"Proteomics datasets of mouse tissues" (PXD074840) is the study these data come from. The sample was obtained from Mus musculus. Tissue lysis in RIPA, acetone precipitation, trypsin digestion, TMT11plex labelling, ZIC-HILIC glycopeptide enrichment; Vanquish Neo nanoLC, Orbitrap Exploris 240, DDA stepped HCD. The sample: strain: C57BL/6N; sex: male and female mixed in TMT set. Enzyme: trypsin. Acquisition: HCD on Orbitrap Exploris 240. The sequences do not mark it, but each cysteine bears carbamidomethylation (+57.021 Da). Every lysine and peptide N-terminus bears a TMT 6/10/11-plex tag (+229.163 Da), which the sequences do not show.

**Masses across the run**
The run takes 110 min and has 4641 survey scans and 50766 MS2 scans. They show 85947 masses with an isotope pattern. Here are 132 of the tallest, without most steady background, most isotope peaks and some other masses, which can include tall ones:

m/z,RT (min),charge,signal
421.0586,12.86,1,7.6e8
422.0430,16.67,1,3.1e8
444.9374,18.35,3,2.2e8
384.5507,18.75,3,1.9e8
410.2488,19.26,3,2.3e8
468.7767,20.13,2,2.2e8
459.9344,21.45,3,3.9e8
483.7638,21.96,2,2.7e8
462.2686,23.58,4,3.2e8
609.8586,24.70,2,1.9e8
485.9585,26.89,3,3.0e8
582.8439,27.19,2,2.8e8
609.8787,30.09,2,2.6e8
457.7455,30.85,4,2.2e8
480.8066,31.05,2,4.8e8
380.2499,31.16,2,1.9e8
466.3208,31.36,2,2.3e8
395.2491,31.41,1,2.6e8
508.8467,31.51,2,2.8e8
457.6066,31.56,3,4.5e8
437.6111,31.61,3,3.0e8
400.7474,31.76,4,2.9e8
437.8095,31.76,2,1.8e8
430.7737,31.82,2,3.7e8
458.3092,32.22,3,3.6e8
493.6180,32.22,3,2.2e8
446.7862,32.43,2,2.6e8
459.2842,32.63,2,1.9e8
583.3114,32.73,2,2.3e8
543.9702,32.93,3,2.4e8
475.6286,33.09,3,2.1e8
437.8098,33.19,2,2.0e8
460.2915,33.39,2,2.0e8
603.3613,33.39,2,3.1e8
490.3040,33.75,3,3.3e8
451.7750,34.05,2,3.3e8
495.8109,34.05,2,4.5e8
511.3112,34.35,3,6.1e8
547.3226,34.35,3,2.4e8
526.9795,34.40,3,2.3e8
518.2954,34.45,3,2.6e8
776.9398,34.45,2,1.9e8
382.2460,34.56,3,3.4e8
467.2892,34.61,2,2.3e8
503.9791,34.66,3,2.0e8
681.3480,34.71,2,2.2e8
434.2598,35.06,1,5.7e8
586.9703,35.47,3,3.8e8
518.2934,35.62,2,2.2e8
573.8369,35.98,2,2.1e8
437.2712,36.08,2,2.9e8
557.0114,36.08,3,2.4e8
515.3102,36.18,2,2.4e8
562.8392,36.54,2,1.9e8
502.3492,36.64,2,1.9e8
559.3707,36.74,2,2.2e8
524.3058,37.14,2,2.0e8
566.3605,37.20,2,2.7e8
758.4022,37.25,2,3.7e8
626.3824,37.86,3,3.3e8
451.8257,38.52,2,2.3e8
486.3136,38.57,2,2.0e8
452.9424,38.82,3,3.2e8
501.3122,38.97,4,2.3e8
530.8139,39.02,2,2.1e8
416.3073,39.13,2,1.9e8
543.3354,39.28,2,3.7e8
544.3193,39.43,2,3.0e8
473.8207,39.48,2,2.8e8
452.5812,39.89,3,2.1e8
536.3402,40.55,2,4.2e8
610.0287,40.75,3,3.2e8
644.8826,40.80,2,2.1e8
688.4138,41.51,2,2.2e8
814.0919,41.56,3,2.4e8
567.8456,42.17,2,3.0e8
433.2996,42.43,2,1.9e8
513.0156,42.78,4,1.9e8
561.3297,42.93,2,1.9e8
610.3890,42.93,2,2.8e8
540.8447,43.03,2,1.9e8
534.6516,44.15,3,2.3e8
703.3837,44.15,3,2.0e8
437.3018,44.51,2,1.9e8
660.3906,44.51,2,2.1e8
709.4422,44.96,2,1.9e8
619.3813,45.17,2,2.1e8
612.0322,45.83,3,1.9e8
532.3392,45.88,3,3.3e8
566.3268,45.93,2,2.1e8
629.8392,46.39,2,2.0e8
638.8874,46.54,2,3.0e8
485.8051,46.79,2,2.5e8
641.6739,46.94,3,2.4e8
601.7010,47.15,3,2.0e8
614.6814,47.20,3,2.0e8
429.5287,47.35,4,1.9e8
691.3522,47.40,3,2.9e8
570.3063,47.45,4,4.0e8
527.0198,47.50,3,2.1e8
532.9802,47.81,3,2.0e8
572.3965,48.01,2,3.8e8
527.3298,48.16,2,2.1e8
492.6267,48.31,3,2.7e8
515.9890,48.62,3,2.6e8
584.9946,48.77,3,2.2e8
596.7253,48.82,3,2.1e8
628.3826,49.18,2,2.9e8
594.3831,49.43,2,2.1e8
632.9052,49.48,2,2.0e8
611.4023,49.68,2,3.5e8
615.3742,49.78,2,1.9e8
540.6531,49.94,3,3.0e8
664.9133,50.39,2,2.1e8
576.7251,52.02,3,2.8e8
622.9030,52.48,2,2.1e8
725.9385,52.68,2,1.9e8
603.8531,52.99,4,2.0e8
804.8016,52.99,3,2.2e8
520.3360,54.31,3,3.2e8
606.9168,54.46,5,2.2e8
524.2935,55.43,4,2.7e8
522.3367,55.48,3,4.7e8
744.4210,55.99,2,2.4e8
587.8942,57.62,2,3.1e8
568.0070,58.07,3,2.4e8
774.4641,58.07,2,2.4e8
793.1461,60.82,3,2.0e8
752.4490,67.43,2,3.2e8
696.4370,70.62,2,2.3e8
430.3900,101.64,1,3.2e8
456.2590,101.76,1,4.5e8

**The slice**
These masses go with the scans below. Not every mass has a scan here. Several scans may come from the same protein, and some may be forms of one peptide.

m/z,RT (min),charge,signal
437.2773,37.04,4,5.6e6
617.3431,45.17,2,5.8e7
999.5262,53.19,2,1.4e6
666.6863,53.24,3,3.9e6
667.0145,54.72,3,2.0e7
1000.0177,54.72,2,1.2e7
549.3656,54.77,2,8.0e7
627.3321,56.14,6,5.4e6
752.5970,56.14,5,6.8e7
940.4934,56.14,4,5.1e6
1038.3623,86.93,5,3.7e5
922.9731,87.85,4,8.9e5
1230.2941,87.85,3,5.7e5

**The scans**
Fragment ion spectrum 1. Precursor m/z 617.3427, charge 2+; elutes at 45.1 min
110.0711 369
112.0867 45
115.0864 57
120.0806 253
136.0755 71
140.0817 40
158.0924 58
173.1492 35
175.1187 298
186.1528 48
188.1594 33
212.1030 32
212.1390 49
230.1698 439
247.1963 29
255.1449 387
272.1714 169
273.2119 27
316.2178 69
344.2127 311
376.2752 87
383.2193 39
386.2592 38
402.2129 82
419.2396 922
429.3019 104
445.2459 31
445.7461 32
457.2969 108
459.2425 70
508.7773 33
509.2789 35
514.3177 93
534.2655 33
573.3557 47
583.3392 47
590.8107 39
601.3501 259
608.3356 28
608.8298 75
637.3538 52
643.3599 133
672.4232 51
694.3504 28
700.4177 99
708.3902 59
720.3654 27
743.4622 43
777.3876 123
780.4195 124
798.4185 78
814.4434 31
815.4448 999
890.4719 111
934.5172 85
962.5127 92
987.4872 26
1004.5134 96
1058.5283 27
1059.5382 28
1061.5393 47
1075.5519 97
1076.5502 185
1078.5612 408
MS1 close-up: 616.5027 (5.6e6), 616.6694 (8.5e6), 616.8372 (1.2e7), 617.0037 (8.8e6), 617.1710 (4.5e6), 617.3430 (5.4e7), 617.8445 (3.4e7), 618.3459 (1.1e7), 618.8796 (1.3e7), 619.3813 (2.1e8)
Peak identities: 175.1187 (y1+ +R) | 272.1714 (y2+ +P) | 419.2396 (y3+ +F) | 534.2655 (y4+ +D) | 720.3654 (y6+ +SV) | 777.3876 (y7+ +G) | 890.4719 (y8+ +L) | 344.2127 (b1+ +N) | 457.2969 (b2+ +L) | 514.3177 (b3+ +G) | 601.3501 (b4+ +S) | 700.4177 (b5+ +V) | 815.4448 (b6+ +D) | 962.5127 (b7+ +F) | 158.0924 (y1-NH3+) | 255.1449 (y2-NH3+) | 402.2129 (y3-NH3+) | 583.3392 (b4-H2O+) | 798.4185 (b6-NH3+) | 316.2178 (a1+) | 429.3019 (a2+) | 573.3557 (a4+) | 672.4232 (a5+) | 934.5172 (a7+) | 608.3356 (prec-H2O++) | 608.8298 (prec-NH3++) | 112.0867 (R-NH3 immonium) | 120.0806 (F immonium) | 230.1698 (intact tag)
First choice: NLGSVDFPR 0.99
Source protein: N-acyl-aromatic-L-amino acid amidohydrolase (carboxylate-forming) (Acy3, Q91XE4)
Looks chimeric with: ALNDHHVYLEGTLLKPNM(+15.99)VTAGHACTK, charge 6, m/z 616.50; its peaks: 376.2752 (y1+) | 637.3538 (y3+) | 643.3599 (b4+) | 708.3902 (y4+) | 780.4195 (b5+)

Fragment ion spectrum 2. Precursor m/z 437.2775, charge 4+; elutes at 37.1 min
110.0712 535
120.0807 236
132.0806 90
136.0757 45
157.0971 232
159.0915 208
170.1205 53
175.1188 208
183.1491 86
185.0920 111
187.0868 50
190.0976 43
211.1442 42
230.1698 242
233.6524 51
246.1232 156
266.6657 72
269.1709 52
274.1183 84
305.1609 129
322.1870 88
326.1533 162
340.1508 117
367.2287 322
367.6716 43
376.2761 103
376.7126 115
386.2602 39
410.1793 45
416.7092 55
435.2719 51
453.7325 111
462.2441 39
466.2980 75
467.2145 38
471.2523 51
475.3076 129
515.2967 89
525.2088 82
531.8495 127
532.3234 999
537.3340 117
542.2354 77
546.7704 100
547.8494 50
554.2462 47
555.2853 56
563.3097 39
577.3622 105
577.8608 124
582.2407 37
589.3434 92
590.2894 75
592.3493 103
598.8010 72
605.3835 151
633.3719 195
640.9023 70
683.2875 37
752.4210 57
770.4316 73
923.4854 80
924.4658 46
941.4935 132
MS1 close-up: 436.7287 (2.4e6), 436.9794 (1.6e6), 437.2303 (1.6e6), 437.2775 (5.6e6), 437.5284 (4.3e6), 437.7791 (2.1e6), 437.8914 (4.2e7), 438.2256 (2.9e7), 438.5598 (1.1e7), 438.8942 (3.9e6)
Peak identities: 376.2761 (y1+ +K) | 592.3493 (y3+ +SE) | 475.3076 (y4++ +K) | 531.8495 (y5++ +L) | 605.3835 (y6++ +F) | 640.9023 (y7++ +A) | 367.2287 (b1+ +H) | 466.2980 (b2+ +V) | 233.6524 (b2++) | 537.3340 (b3+ +A) | 269.1709 (b3++) | 110.0712 (H immonium) | 120.0807 (F immonium) | 230.1698 (intact tag)
First choice: HVAFLKSEK 0.99
Source protein: N-acyl-aromatic-L-amino acid amidohydrolase (carboxylate-forming) (Acy3, Q91XE4)

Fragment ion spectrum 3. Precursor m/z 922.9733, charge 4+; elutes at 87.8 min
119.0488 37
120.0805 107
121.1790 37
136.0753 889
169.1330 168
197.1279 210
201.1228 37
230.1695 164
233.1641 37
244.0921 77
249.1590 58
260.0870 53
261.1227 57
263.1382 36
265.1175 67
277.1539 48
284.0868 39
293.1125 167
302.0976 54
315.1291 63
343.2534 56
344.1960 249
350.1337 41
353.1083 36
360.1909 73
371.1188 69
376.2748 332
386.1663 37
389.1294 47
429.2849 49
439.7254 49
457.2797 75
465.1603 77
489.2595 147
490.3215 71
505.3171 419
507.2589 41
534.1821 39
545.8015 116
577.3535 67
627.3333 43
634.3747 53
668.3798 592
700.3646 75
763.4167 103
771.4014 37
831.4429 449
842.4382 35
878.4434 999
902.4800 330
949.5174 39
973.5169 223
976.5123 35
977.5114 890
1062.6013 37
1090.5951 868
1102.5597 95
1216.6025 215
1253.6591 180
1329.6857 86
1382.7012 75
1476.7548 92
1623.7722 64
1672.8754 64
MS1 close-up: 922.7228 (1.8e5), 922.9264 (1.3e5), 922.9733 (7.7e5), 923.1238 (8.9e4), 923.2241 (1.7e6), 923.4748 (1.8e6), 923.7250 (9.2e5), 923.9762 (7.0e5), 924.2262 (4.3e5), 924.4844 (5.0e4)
Peak identities: 376.2748 (y1+ +K) | 505.3171 (y2+ +E) | 668.3798 (y3+ +Y) | 831.4429 (y4+ +Y) | 902.4800 (y5+ +A) | 973.5169 (y6+ +A) | 1102.5597 (y7+ +E) | 1216.6025 (y8+ +N) | 1329.6857 (y9+ +I) | 1476.7548 (y10+ +F) | 1672.8754 (y12+ +PV) | 343.2534 (b1+ +L) | 490.3215 (b2+ +F) | 577.3535 (b3+ +S) | 634.3747 (b4+ +G) | 763.4167 (b5+ +E) | 878.4434 (b6+ +D) | 977.5114 (b7+ +V) | 1090.5951 (b8+ +L) | 1253.6591 (b9+ +Y) | 1382.7012 (b10+ +E) | 1623.7722 (b13-H2O+) | 949.5174 (a7+) | 1062.6013 (a8+) | 169.1330 (PV-CO internal) | 197.1279 (PV internal) | 201.1228 (SI internal) | 244.0921 (NE internal) | 249.1590 (LY-CO internal) | 260.0870 (GDS internal) | 261.1227 (YP internal) | 263.1382 (VY internal) | 265.1175 (YE-CO internal) | 277.1539 (LY internal) | 284.0868 (GED-H2O internal) | 293.1125 (YE internal) | 302.0976 (GED internal) | 315.1291 (NEA internal) | 344.1960 (PVF internal) | 350.1337 (YEG internal) | 360.1909 (VYP internal) | 386.1663 (NEAA internal) | 389.1294 (SGED internal) | 457.2797 (PVFI internal) | 465.1603 (YEGD internal) | 507.2589 (YPVF internal) | 700.3646 (PVFINE internal) | 120.0805 (F immonium) | 136.0753 (Y immonium) | 230.1695 (intact tag)
First choice: LFSGEDVLYEGDSIVYPVFINEAAYYEK 0.99
Source protein: N-acyl-aromatic-L-amino acid amidohydrolase (carboxylate-forming) (Acy3, Q91XE4)

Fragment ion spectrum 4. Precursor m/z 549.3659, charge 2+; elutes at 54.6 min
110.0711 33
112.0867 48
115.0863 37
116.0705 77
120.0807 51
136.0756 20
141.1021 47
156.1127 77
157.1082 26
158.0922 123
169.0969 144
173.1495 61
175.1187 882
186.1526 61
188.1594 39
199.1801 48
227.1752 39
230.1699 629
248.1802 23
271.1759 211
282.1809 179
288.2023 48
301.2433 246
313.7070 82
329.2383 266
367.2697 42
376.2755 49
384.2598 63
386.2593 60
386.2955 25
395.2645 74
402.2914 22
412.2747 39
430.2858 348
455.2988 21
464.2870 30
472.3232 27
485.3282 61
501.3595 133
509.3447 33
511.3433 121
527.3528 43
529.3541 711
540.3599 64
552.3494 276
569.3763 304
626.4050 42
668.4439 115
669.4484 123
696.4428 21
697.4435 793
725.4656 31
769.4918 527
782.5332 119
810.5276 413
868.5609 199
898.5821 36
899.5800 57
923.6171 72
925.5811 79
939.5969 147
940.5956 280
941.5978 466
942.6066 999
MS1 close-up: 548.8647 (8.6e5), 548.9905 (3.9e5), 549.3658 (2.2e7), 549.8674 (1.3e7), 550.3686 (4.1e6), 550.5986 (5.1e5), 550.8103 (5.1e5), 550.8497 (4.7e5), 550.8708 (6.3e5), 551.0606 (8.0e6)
Peak identities: 175.1187 (y1+ +R) | 288.2023 (y2+ +L) | 472.3232 (y4+ +AL) | 569.3763 (y5+ +P) | 668.4439 (y6+ +V) | 769.4918 (y7+ +T) | 329.2383 (b1+ +V) | 430.2858 (b2+ +T) | 529.3541 (b3+ +V) | 626.4050 (b4+ +P) | 697.4435 (b5+ +A) | 810.5276 (b6+ +L) | 923.6171 (b7+ +L) | 157.1082 (y1-H2O+) | 158.0922 (y1-NH3+) | 271.1759 (y2-NH3+) | 384.2598 (y3-NH3+) | 455.2988 (y4-NH3+) | 552.3494 (y5-NH3+) | 412.2747 (b2-H2O+) | 511.3433 (b3-H2O+) | 301.2433 (a1+) | 402.2914 (a2+) | 501.3595 (a3+) | 669.4484 (a5+) | 782.5332 (a6+) | 540.3599 (prec-H2O++) | 141.1021 (PA-CO internal) | 169.0969 (PA internal) | 199.1801 (LL-CO internal) | 227.1752 (LL internal) | 282.1809 (PAL internal) | 395.2645 (PALL internal) | 112.0867 (R-NH3 immonium) | 230.1699 (intact tag)
First choice: VTVPALLR 0.99
Source protein: N-acyl-aromatic-L-amino acid amidohydrolase (carboxylate-forming) (Acy3, Q91XE4)

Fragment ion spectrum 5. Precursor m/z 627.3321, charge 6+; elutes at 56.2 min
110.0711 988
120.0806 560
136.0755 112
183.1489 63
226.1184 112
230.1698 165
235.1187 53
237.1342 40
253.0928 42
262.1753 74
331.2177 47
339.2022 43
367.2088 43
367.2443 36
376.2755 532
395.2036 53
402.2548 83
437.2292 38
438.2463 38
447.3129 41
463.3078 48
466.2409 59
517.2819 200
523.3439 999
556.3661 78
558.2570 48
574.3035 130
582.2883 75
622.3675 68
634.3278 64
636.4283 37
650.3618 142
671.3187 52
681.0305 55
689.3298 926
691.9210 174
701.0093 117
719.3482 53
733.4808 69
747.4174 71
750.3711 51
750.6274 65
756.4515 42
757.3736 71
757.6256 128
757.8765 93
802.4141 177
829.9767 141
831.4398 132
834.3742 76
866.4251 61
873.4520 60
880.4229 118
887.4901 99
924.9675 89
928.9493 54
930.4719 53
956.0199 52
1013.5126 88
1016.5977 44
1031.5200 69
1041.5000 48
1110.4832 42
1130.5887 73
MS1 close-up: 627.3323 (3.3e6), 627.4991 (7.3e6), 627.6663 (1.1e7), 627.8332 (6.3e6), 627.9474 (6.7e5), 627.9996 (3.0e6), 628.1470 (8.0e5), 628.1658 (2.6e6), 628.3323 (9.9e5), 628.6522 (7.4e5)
Peak identities: 376.2755 (y1+ +K) | 523.3439 (y2+ +F) | 262.1753 (y2++) | 636.4283 (y3+ +I) | 733.4808 (y4+ +P) | 367.2443 (y4++) | 1016.5977 (y7+ +PGE) | 691.9210 (y10++ +PLR) | 829.9767 (y12++ +FE) | 887.4901 (y13++ +D) | 956.0199 (y14++ +H) | 831.4398 (y19+++) | 331.2177 (b1+ +T) | 402.2548 (b2+ +A) | 517.2819 (b3+ +D) | 574.3035 (b4+ +G) | 689.3298 (b5+ +D) | 802.4141 (b6+ +L) | 873.4520 (b7+ +A) | 930.4719 (b8+ +G) | 1031.5200 (b9+ +T) | 1130.5887 (b10+ +V) | 634.3278 (b11++ +H) | 924.9675 (b16++) | 701.0093 (b18+++ +HD) | 671.3187 (b5-H2O+) | 1013.5126 (b9-H2O+) | 226.1184 (PQ internal) | 235.1187 (HP internal) | 237.1342 (VH internal) | 253.0928 (DH internal) | 339.2022 (PQL internal) | 395.2036 (GTVH internal) | 582.2883 (PQLQD internal) | 650.3618 (PLRPGE internal) | 719.3482 (PQLQDH internal) | 110.0711 (H immonium) | 120.0806 (F immonium) | 230.1698 (intact tag)
First choice: TADGDLAGTVHPQLQDHDFEPLRPGEPIFK 0.99
Source protein: N-acyl-aromatic-L-amino acid amidohydrolase (carboxylate-forming) (Acy3, Q91XE4)

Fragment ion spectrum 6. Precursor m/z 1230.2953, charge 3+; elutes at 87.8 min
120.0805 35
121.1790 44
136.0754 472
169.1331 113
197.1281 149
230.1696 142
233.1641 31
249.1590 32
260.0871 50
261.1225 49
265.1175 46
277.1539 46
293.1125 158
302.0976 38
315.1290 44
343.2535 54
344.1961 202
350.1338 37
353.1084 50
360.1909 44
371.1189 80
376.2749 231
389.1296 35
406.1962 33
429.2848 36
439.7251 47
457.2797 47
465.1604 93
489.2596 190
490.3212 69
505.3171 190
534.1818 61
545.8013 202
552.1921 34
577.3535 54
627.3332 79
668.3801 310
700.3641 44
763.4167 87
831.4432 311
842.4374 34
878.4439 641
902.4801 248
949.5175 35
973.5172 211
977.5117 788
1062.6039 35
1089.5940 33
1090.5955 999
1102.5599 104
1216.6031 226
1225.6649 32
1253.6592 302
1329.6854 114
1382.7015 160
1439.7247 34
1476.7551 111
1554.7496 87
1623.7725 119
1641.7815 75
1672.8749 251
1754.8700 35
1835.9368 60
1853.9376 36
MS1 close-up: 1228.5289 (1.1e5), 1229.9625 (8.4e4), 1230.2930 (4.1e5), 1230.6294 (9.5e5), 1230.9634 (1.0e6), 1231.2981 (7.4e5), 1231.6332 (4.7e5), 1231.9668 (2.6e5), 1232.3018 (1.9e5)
Same neutral mass as scan 3, at another charge and at about the same time. Recurring here: scan 3's y4+, y5+, y6+, y7+, y8+, y9+, y10+ and y12+.
Peak identities: 376.2749 (y1+ +K) | 505.3171 (y2+ +E) | 668.3801 (y3+ +Y) | 831.4432 (y4+ +Y) | 902.4801 (y5+ +A) | 973.5172 (y6+ +A) | 1102.5599 (y7+ +E) | 1216.6031 (y8+ +N) | 1329.6854 (y9+ +I) | 1476.7551 (y10+ +F) | 1672.8749 (y12+ +PV) | 1835.9368 (y13+ +Y) | 343.2535 (b1+ +L) | 490.3212 (b2+ +F) | 577.3535 (b3+ +S) | 763.4167 (b5+ +GE) | 878.4439 (b6+ +D) | 977.5117 (b7+ +V) | 1090.5955 (b8+ +L) | 1253.6592 (b9+ +Y) | 1382.7015 (b10+ +E) | 1439.7247 (b11+ +G) | 1554.7496 (b12+ +D) | 1641.7815 (b13+ +S) | 1754.8700 (b14+ +I) | 1853.9376 (b15+ +V) | 1623.7725 (b13-H2O+) | 949.5175 (a7+) | 1062.6039 (a8+) | 1225.6649 (a9+) | 169.1331 (PV-CO internal) | 197.1281 (PV internal) | 249.1590 (LY-CO internal) | 260.0871 (GDS internal) | 261.1225 (YP internal) | 265.1175 (YE-CO internal) | 277.1539 (LY internal) | 293.1125 (YE internal) | 302.0976 (GED internal) | 315.1290 (NEA internal) | 344.1961 (PVF internal) | 350.1338 (YEG internal) | 360.1909 (VYP internal) | 389.1296 (SGED internal) | 406.1962 (LYE internal) | 457.2797 (PVFI internal) | 465.1604 (YEGD internal) | 700.3641 (PVFINE internal) | 120.0805 (F immonium) | 136.0754 (Y immonium) | 230.1696 (intact tag)
First choice: LFSGEDVLYEGDSIVYPVFINEAAYYEK 0.99
Source protein: N-acyl-aromatic-L-amino acid amidohydrolase (carboxylate-forming) (Acy3, Q91XE4)

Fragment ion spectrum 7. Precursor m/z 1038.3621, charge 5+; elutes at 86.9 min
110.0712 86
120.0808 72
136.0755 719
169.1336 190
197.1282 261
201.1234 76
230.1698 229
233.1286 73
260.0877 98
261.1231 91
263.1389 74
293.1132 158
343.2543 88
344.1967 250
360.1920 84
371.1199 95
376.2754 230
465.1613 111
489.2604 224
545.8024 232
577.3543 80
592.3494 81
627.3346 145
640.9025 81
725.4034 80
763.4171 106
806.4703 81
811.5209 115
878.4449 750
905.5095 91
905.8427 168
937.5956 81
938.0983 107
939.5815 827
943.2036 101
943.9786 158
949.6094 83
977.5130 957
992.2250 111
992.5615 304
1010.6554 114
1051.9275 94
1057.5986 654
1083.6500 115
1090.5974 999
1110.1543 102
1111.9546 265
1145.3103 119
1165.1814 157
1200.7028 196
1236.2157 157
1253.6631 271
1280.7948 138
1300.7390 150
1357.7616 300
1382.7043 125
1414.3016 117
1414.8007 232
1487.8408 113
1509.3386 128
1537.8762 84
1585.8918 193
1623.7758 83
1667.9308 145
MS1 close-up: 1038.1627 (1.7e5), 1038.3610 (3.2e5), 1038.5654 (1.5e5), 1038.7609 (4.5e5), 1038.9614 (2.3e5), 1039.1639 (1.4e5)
Peak identities: 376.2754 (y1+ +K) | 592.3494 (y3+ +SE) | 949.6094 (y4+ +K) | 1280.7948 (y7+ +AFL) | 640.9025 (y7++) | 937.5956 (y10++ +KHV) | 1083.6500 (y12++ +YE) | 1165.1814 (y13++ +Y) | 1200.7028 (y14++ +A) | 1236.2157 (y15++ +A) | 1300.7390 (y16++ +E) | 1357.7616 (y17++ +N) | 905.5095 (y17+++) | 1414.3016 (y18++ +I) | 943.2036 (y18+++) | 1487.8408 (y19++ +F) | 992.2250 (y19+++) | 1585.8918 (y21++ +PV) | 1057.5986 (y21+++) | 1111.9546 (y22+++ +Y) | 343.2543 (b1+ +L) | 577.3543 (b3+ +FS) | 763.4171 (b5+ +GE) | 878.4449 (b6+ +D) | 977.5130 (b7+ +V) | 1090.5974 (b8+ +L) | 1253.6631 (b9+ +Y) | 1382.7043 (b10+ +E) | 1623.7758 (b13-H2O+) | 169.1336 (PV-CO internal) | 197.1282 (PV internal) | 201.1234 (SI internal) | 233.1286 (YP-CO internal) | 260.0877 (GDS internal) | 261.1231 (YP internal) | 263.1389 (VY internal) | 293.1132 (YE internal) | 344.1967 (PVF internal) | 360.1920 (VYP internal) | 465.1613 (YEGD internal) | 110.0712 (H immonium) | 120.0808 (F immonium) | 136.0755 (Y immonium) | 230.1698 (intact tag) | 905.8427 (y17+++ 13C) | 938.0983 (y10++ 13C) | 992.5615 (y19+++ 13C) | 1414.8007 (y18++ 13C)
First choice: LFSGEDVLYEGDSIVYPVFINEAAYYEKHVAFLKSEK picked at isotope +1 0.99
Source protein: N-acyl-aromatic-L-amino acid amidohydrolase (carboxylate-forming) (Acy3, Q91XE4)

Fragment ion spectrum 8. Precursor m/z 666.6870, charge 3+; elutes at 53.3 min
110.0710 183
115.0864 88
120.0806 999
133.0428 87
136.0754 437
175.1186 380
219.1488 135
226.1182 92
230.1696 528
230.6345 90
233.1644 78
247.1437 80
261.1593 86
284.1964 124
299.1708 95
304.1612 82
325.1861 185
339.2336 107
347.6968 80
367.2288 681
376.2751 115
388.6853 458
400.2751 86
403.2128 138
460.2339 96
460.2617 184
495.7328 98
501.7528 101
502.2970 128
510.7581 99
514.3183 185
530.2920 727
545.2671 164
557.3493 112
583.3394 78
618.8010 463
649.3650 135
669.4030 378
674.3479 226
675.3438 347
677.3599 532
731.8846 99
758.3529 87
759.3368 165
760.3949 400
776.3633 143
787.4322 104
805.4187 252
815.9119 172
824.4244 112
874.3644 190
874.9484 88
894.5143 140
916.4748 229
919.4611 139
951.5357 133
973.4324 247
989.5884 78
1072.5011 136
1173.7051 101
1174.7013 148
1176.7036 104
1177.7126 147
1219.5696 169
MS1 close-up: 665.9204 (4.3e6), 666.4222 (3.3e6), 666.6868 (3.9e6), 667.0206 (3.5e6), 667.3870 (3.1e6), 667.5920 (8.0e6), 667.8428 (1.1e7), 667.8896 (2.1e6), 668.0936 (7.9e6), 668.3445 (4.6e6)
Peak identities: 175.1186 (y1+ +R) | 669.4030 (y6+) | 894.5143 (y8+ +PQ) | 951.5357 (y9+ +G) | 514.3183 (b3+ +NGI) | 674.3479 (b4+ +C) | 787.4322 (b5+ +L) | 916.4748 (b6+ +E) | 133.0428 (C(cam) immonium) | 230.1696 (intact tag)
First choice: NGICLEMGPQPQGVLR 0.90
Source protein: N-acyl-aromatic-L-amino acid amidohydrolase (carboxylate-forming) (Acy3, Q91XE4)

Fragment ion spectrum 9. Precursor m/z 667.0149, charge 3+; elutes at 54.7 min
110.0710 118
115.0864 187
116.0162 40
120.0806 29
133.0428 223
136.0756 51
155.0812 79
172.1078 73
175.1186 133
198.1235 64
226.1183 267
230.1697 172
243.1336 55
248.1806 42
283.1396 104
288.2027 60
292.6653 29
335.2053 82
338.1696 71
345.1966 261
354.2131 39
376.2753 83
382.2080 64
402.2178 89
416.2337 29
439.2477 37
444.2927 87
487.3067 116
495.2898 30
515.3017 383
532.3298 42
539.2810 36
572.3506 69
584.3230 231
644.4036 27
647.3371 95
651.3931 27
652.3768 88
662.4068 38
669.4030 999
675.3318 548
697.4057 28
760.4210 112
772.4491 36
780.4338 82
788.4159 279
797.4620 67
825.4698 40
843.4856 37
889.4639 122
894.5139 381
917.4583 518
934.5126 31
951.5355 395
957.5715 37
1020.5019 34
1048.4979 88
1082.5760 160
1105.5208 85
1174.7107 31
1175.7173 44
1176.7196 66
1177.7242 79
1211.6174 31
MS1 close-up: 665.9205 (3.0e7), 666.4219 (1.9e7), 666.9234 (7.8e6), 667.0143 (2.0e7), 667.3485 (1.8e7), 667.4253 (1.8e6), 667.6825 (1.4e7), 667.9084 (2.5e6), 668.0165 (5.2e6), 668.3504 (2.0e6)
Relative to scan 8, this peptide measures about 0.98 Da heavier. Recurring here: that scan's y1+, y6+, y8+ and y9+. Shifted by that mass: scan 8's b3+ to 515.3017, b4+ to 675.3318, b5+ to 788.4159, b6+ to 917.4583.
Peak identities: 175.1186 (y1+ +R) | 288.2027 (y2+ +L) | 444.2927 (y4+ +GV) | 572.3506 (y5+ +Q) | 669.4030 (y6+ +P) | 335.2053 (y6++) | 797.4620 (y7+ +Q) | 894.5139 (y8+ +P) | 951.5355 (y9+ +G) | 1082.5760 (y10+ +M) | 1211.6174 (y11+ +E) | 345.1966 (b1+ +N(+0.98)) | 402.2178 (b2+ +G) | 515.3017 (b3+ +I) | 675.3318 (b4+ +C) | 788.4159 (b5+ +L) | 917.4583 (b6+ +E) | 1048.4979 (b7+ +M) | 1105.5208 (b8+ +G) | 652.3768 (y6-NH3+) | 780.4338 (y7-NH3+) | 439.2477 (y8-NH3++) | 934.5126 (y9-NH3+) | 487.3067 (a3+) | 647.3371 (a4+) | 760.4210 (a5+) | 889.4639 (a6+) | 1020.5019 (a7+) | 155.0812 (GP internal) | 198.1235 (PQ-CO internal) | 226.1183 (PQ internal) | 243.1336 (LE internal) | 283.1396 (GPQ internal) | 382.2080 (PQGV internal) | 495.2898 (PQGVL internal) | 133.0428 (C(cam) immonium) | 230.1697 (intact tag)
First choice: N(+0.98)GICLEMGPQPQGVLR 0.99
Source protein: N-acyl-aromatic-L-amino acid amidohydrolase (carboxylate-forming) (Acy3, Q91XE4)

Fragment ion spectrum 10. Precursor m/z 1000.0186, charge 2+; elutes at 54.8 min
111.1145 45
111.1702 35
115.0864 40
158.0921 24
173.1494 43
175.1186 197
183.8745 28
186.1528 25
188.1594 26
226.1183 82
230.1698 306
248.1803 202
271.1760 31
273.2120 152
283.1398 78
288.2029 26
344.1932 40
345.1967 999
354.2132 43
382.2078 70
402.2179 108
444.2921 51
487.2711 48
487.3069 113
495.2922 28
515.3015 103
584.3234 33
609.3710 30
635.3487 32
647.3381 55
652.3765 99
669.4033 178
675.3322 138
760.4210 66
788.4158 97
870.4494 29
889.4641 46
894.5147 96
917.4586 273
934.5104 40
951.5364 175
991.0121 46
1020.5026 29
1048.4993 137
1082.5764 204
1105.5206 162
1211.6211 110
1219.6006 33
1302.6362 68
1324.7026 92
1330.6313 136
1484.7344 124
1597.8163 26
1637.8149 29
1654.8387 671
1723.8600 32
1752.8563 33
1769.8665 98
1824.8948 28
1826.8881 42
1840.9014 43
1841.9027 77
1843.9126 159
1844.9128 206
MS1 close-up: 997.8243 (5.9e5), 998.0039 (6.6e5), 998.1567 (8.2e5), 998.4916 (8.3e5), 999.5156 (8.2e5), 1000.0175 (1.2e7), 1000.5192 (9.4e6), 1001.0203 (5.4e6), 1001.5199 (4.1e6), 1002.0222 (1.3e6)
Same neutral mass as scan 9, in a different charge state and at about the same time. Shared peaks include scan 9's y1+, y2+, y4+, y6+, y8+, y9+, y10+ and y11+.
Peak identities: 175.1186 (y1+ +R) | 288.2029 (y2+ +L) | 444.2921 (y4+ +GV) | 669.4033 (y6+ +PQ) | 894.5147 (y8+ +PQ) | 951.5364 (y9+ +G) | 1082.5764 (y10+ +M) | 1211.6211 (y11+ +E) | 1324.7026 (y12+ +L) | 1484.7344 (y13+ +C) | 1597.8163 (y14+ +I) | 1654.8387 (y15+ +G) | 345.1967 (b1+ +N(+0.98)) | 402.2179 (b2+ +G) | 515.3015 (b3+ +I) | 675.3322 (b4+ +C) | 788.4158 (b5+ +L) | 917.4586 (b6+ +E) | 1048.4993 (b7+ +M) | 1105.5206 (b8+ +G) | 1330.6313 (b10+ +PQ) | 158.0921 (y1-NH3+) | 271.1760 (y2-NH3+) | 652.3765 (y6-NH3+) | 934.5104 (y9-NH3+) | 1637.8149 (y15-NH3+) | 487.3069 (a3+) | 647.3381 (a4+) | 760.4210 (a5+) | 889.4641 (a6+) | 1020.5026 (a7+) | 1302.6362 (a10+) | 991.0121 (prec-H2O++) | 226.1183 (PQ internal) | 283.1398 (GPQ internal) | 382.2078 (PQGV internal) | 495.2922 (PQGVL internal) | 230.1698 (intact tag)
First choice: N(+0.98)GICLEMGPQPQGVLR 0.99
Source protein: N-acyl-aromatic-L-amino acid amidohydrolase (carboxylate-forming) (Acy3, Q91XE4)

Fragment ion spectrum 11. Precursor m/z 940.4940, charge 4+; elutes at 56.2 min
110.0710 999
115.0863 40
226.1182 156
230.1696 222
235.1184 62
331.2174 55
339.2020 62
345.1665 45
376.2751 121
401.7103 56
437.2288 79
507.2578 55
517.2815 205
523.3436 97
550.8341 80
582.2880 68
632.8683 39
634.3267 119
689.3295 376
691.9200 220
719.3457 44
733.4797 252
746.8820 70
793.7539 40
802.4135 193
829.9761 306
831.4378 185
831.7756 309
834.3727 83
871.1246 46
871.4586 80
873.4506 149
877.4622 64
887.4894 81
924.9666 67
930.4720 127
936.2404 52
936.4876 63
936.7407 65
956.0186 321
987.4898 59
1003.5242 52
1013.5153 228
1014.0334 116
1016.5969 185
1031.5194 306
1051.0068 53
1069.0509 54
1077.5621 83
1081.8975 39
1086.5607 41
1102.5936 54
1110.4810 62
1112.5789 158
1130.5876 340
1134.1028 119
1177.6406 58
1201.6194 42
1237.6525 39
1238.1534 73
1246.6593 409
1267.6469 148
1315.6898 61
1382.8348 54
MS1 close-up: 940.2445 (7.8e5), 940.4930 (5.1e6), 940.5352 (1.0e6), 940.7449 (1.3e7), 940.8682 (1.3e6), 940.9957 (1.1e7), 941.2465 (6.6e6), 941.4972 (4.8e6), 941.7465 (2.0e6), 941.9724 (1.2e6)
The same neutral mass as scan 5, in a different charge state and at about the same time. The peaks in common include that scan's y2+, y4+, y7+, y10++, y12++, y13++, y14++ and y19+++.
Peak identities: 376.2751 (y1+ +K) | 523.3436 (y2+ +F) | 733.4797 (y4+ +PI) | 1016.5969 (y7+ +PGE) | 1382.8348 (y10+ +PLR) | 691.9200 (y10++) | 829.9761 (y12++ +FE) | 887.4894 (y13++ +D) | 956.0186 (y14++ +H) | 1077.5621 (y16++ +QD) | 1134.1028 (y17++ +L) | 1246.6593 (y19++ +PQ) | 831.4378 (y19+++) | 331.2174 (b1+ +T) | 517.2815 (b3+ +AD) | 689.3295 (b5+ +GD) | 802.4135 (b6+ +L) | 873.4506 (b7+ +A) | 930.4720 (b8+ +G) | 1031.5194 (b9+ +T) | 1130.5876 (b10+ +V) | 1267.6469 (b11+ +H) | 634.3267 (b11++) | 746.8820 (b13++ +PQ) | 924.9666 (b16++ +LQD) | 1051.0068 (b18++ +HD) | 1069.0509 (y16-NH3++) | 1237.6525 (y19-H2O++) | 1238.1534 (y19-NH3++) | 1112.5789 (b10-H2O+) | 1003.5242 (a9+) | 1102.5936 (a10+) | 936.2404 (prec-NH3++++) | 226.1182 (PQ internal) | 235.1184 (HP internal) | 339.2020 (PQL internal) | 582.2880 (PQLQD internal) | 719.3457 (PQLQDH internal) | 110.0710 (H immonium) | 230.1696 (intact tag) | 831.7756 (y19+++ 13C) | 936.4876 (prec-NH3++++ 13C) | 936.7407 (prec-NH3++++ 13C2)
First choice: TADGDLAGTVHPQLQDHDFEPLRPGEPIFK 0.99
Source protein: N-acyl-aromatic-L-amino acid amidohydrolase (carboxylate-forming) (Acy3, Q91XE4)

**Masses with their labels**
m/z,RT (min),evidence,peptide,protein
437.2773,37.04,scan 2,HVAFLKSEK,Acy3
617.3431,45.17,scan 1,NLGSVDFPR,Acy3
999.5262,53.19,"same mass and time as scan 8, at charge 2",NGICLEMGPQPQGVLR,Acy3
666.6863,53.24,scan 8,NGICLEMGPQPQGVLR,Acy3
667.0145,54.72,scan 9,N(+0.98)GICLEMGPQPQGVLR,Acy3
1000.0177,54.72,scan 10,N(+0.98)GICLEMGPQPQGVLR,Acy3
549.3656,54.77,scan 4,VTVPALLR,Acy3
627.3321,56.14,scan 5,TADGDLAGTVHPQLQDHDFEPLRPGEPIFK,Acy3
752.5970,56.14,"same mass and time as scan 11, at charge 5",TADGDLAGTVHPQLQDHDFEPLRPGEPIFK,Acy3
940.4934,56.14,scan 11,TADGDLAGTVHPQLQDHDFEPLRPGEPIFK,Acy3
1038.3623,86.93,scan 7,LFSGEDVLYEGDSIVYPVFINEAAYYEKHVAFLKSEK picked at isotope +1,Acy3
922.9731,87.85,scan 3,LFSGEDVLYEGDSIVYPVFINEAAYYEK,Acy3
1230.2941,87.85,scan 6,LFSGEDVLYEGDSIVYPVFINEAAYYEK,Acy3

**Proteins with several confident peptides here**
- Scans 1, 2, 3, 4, 5, 6, 7, 8, 9, 10 and 11: 7 peptides of N-acyl-aromatic-L-amino acid amidohydrolase (carboxylate-forming) (Acy3, Q91XE4). These scans cover residues 172-187, 224-299 and 302-309 of its 318 residues.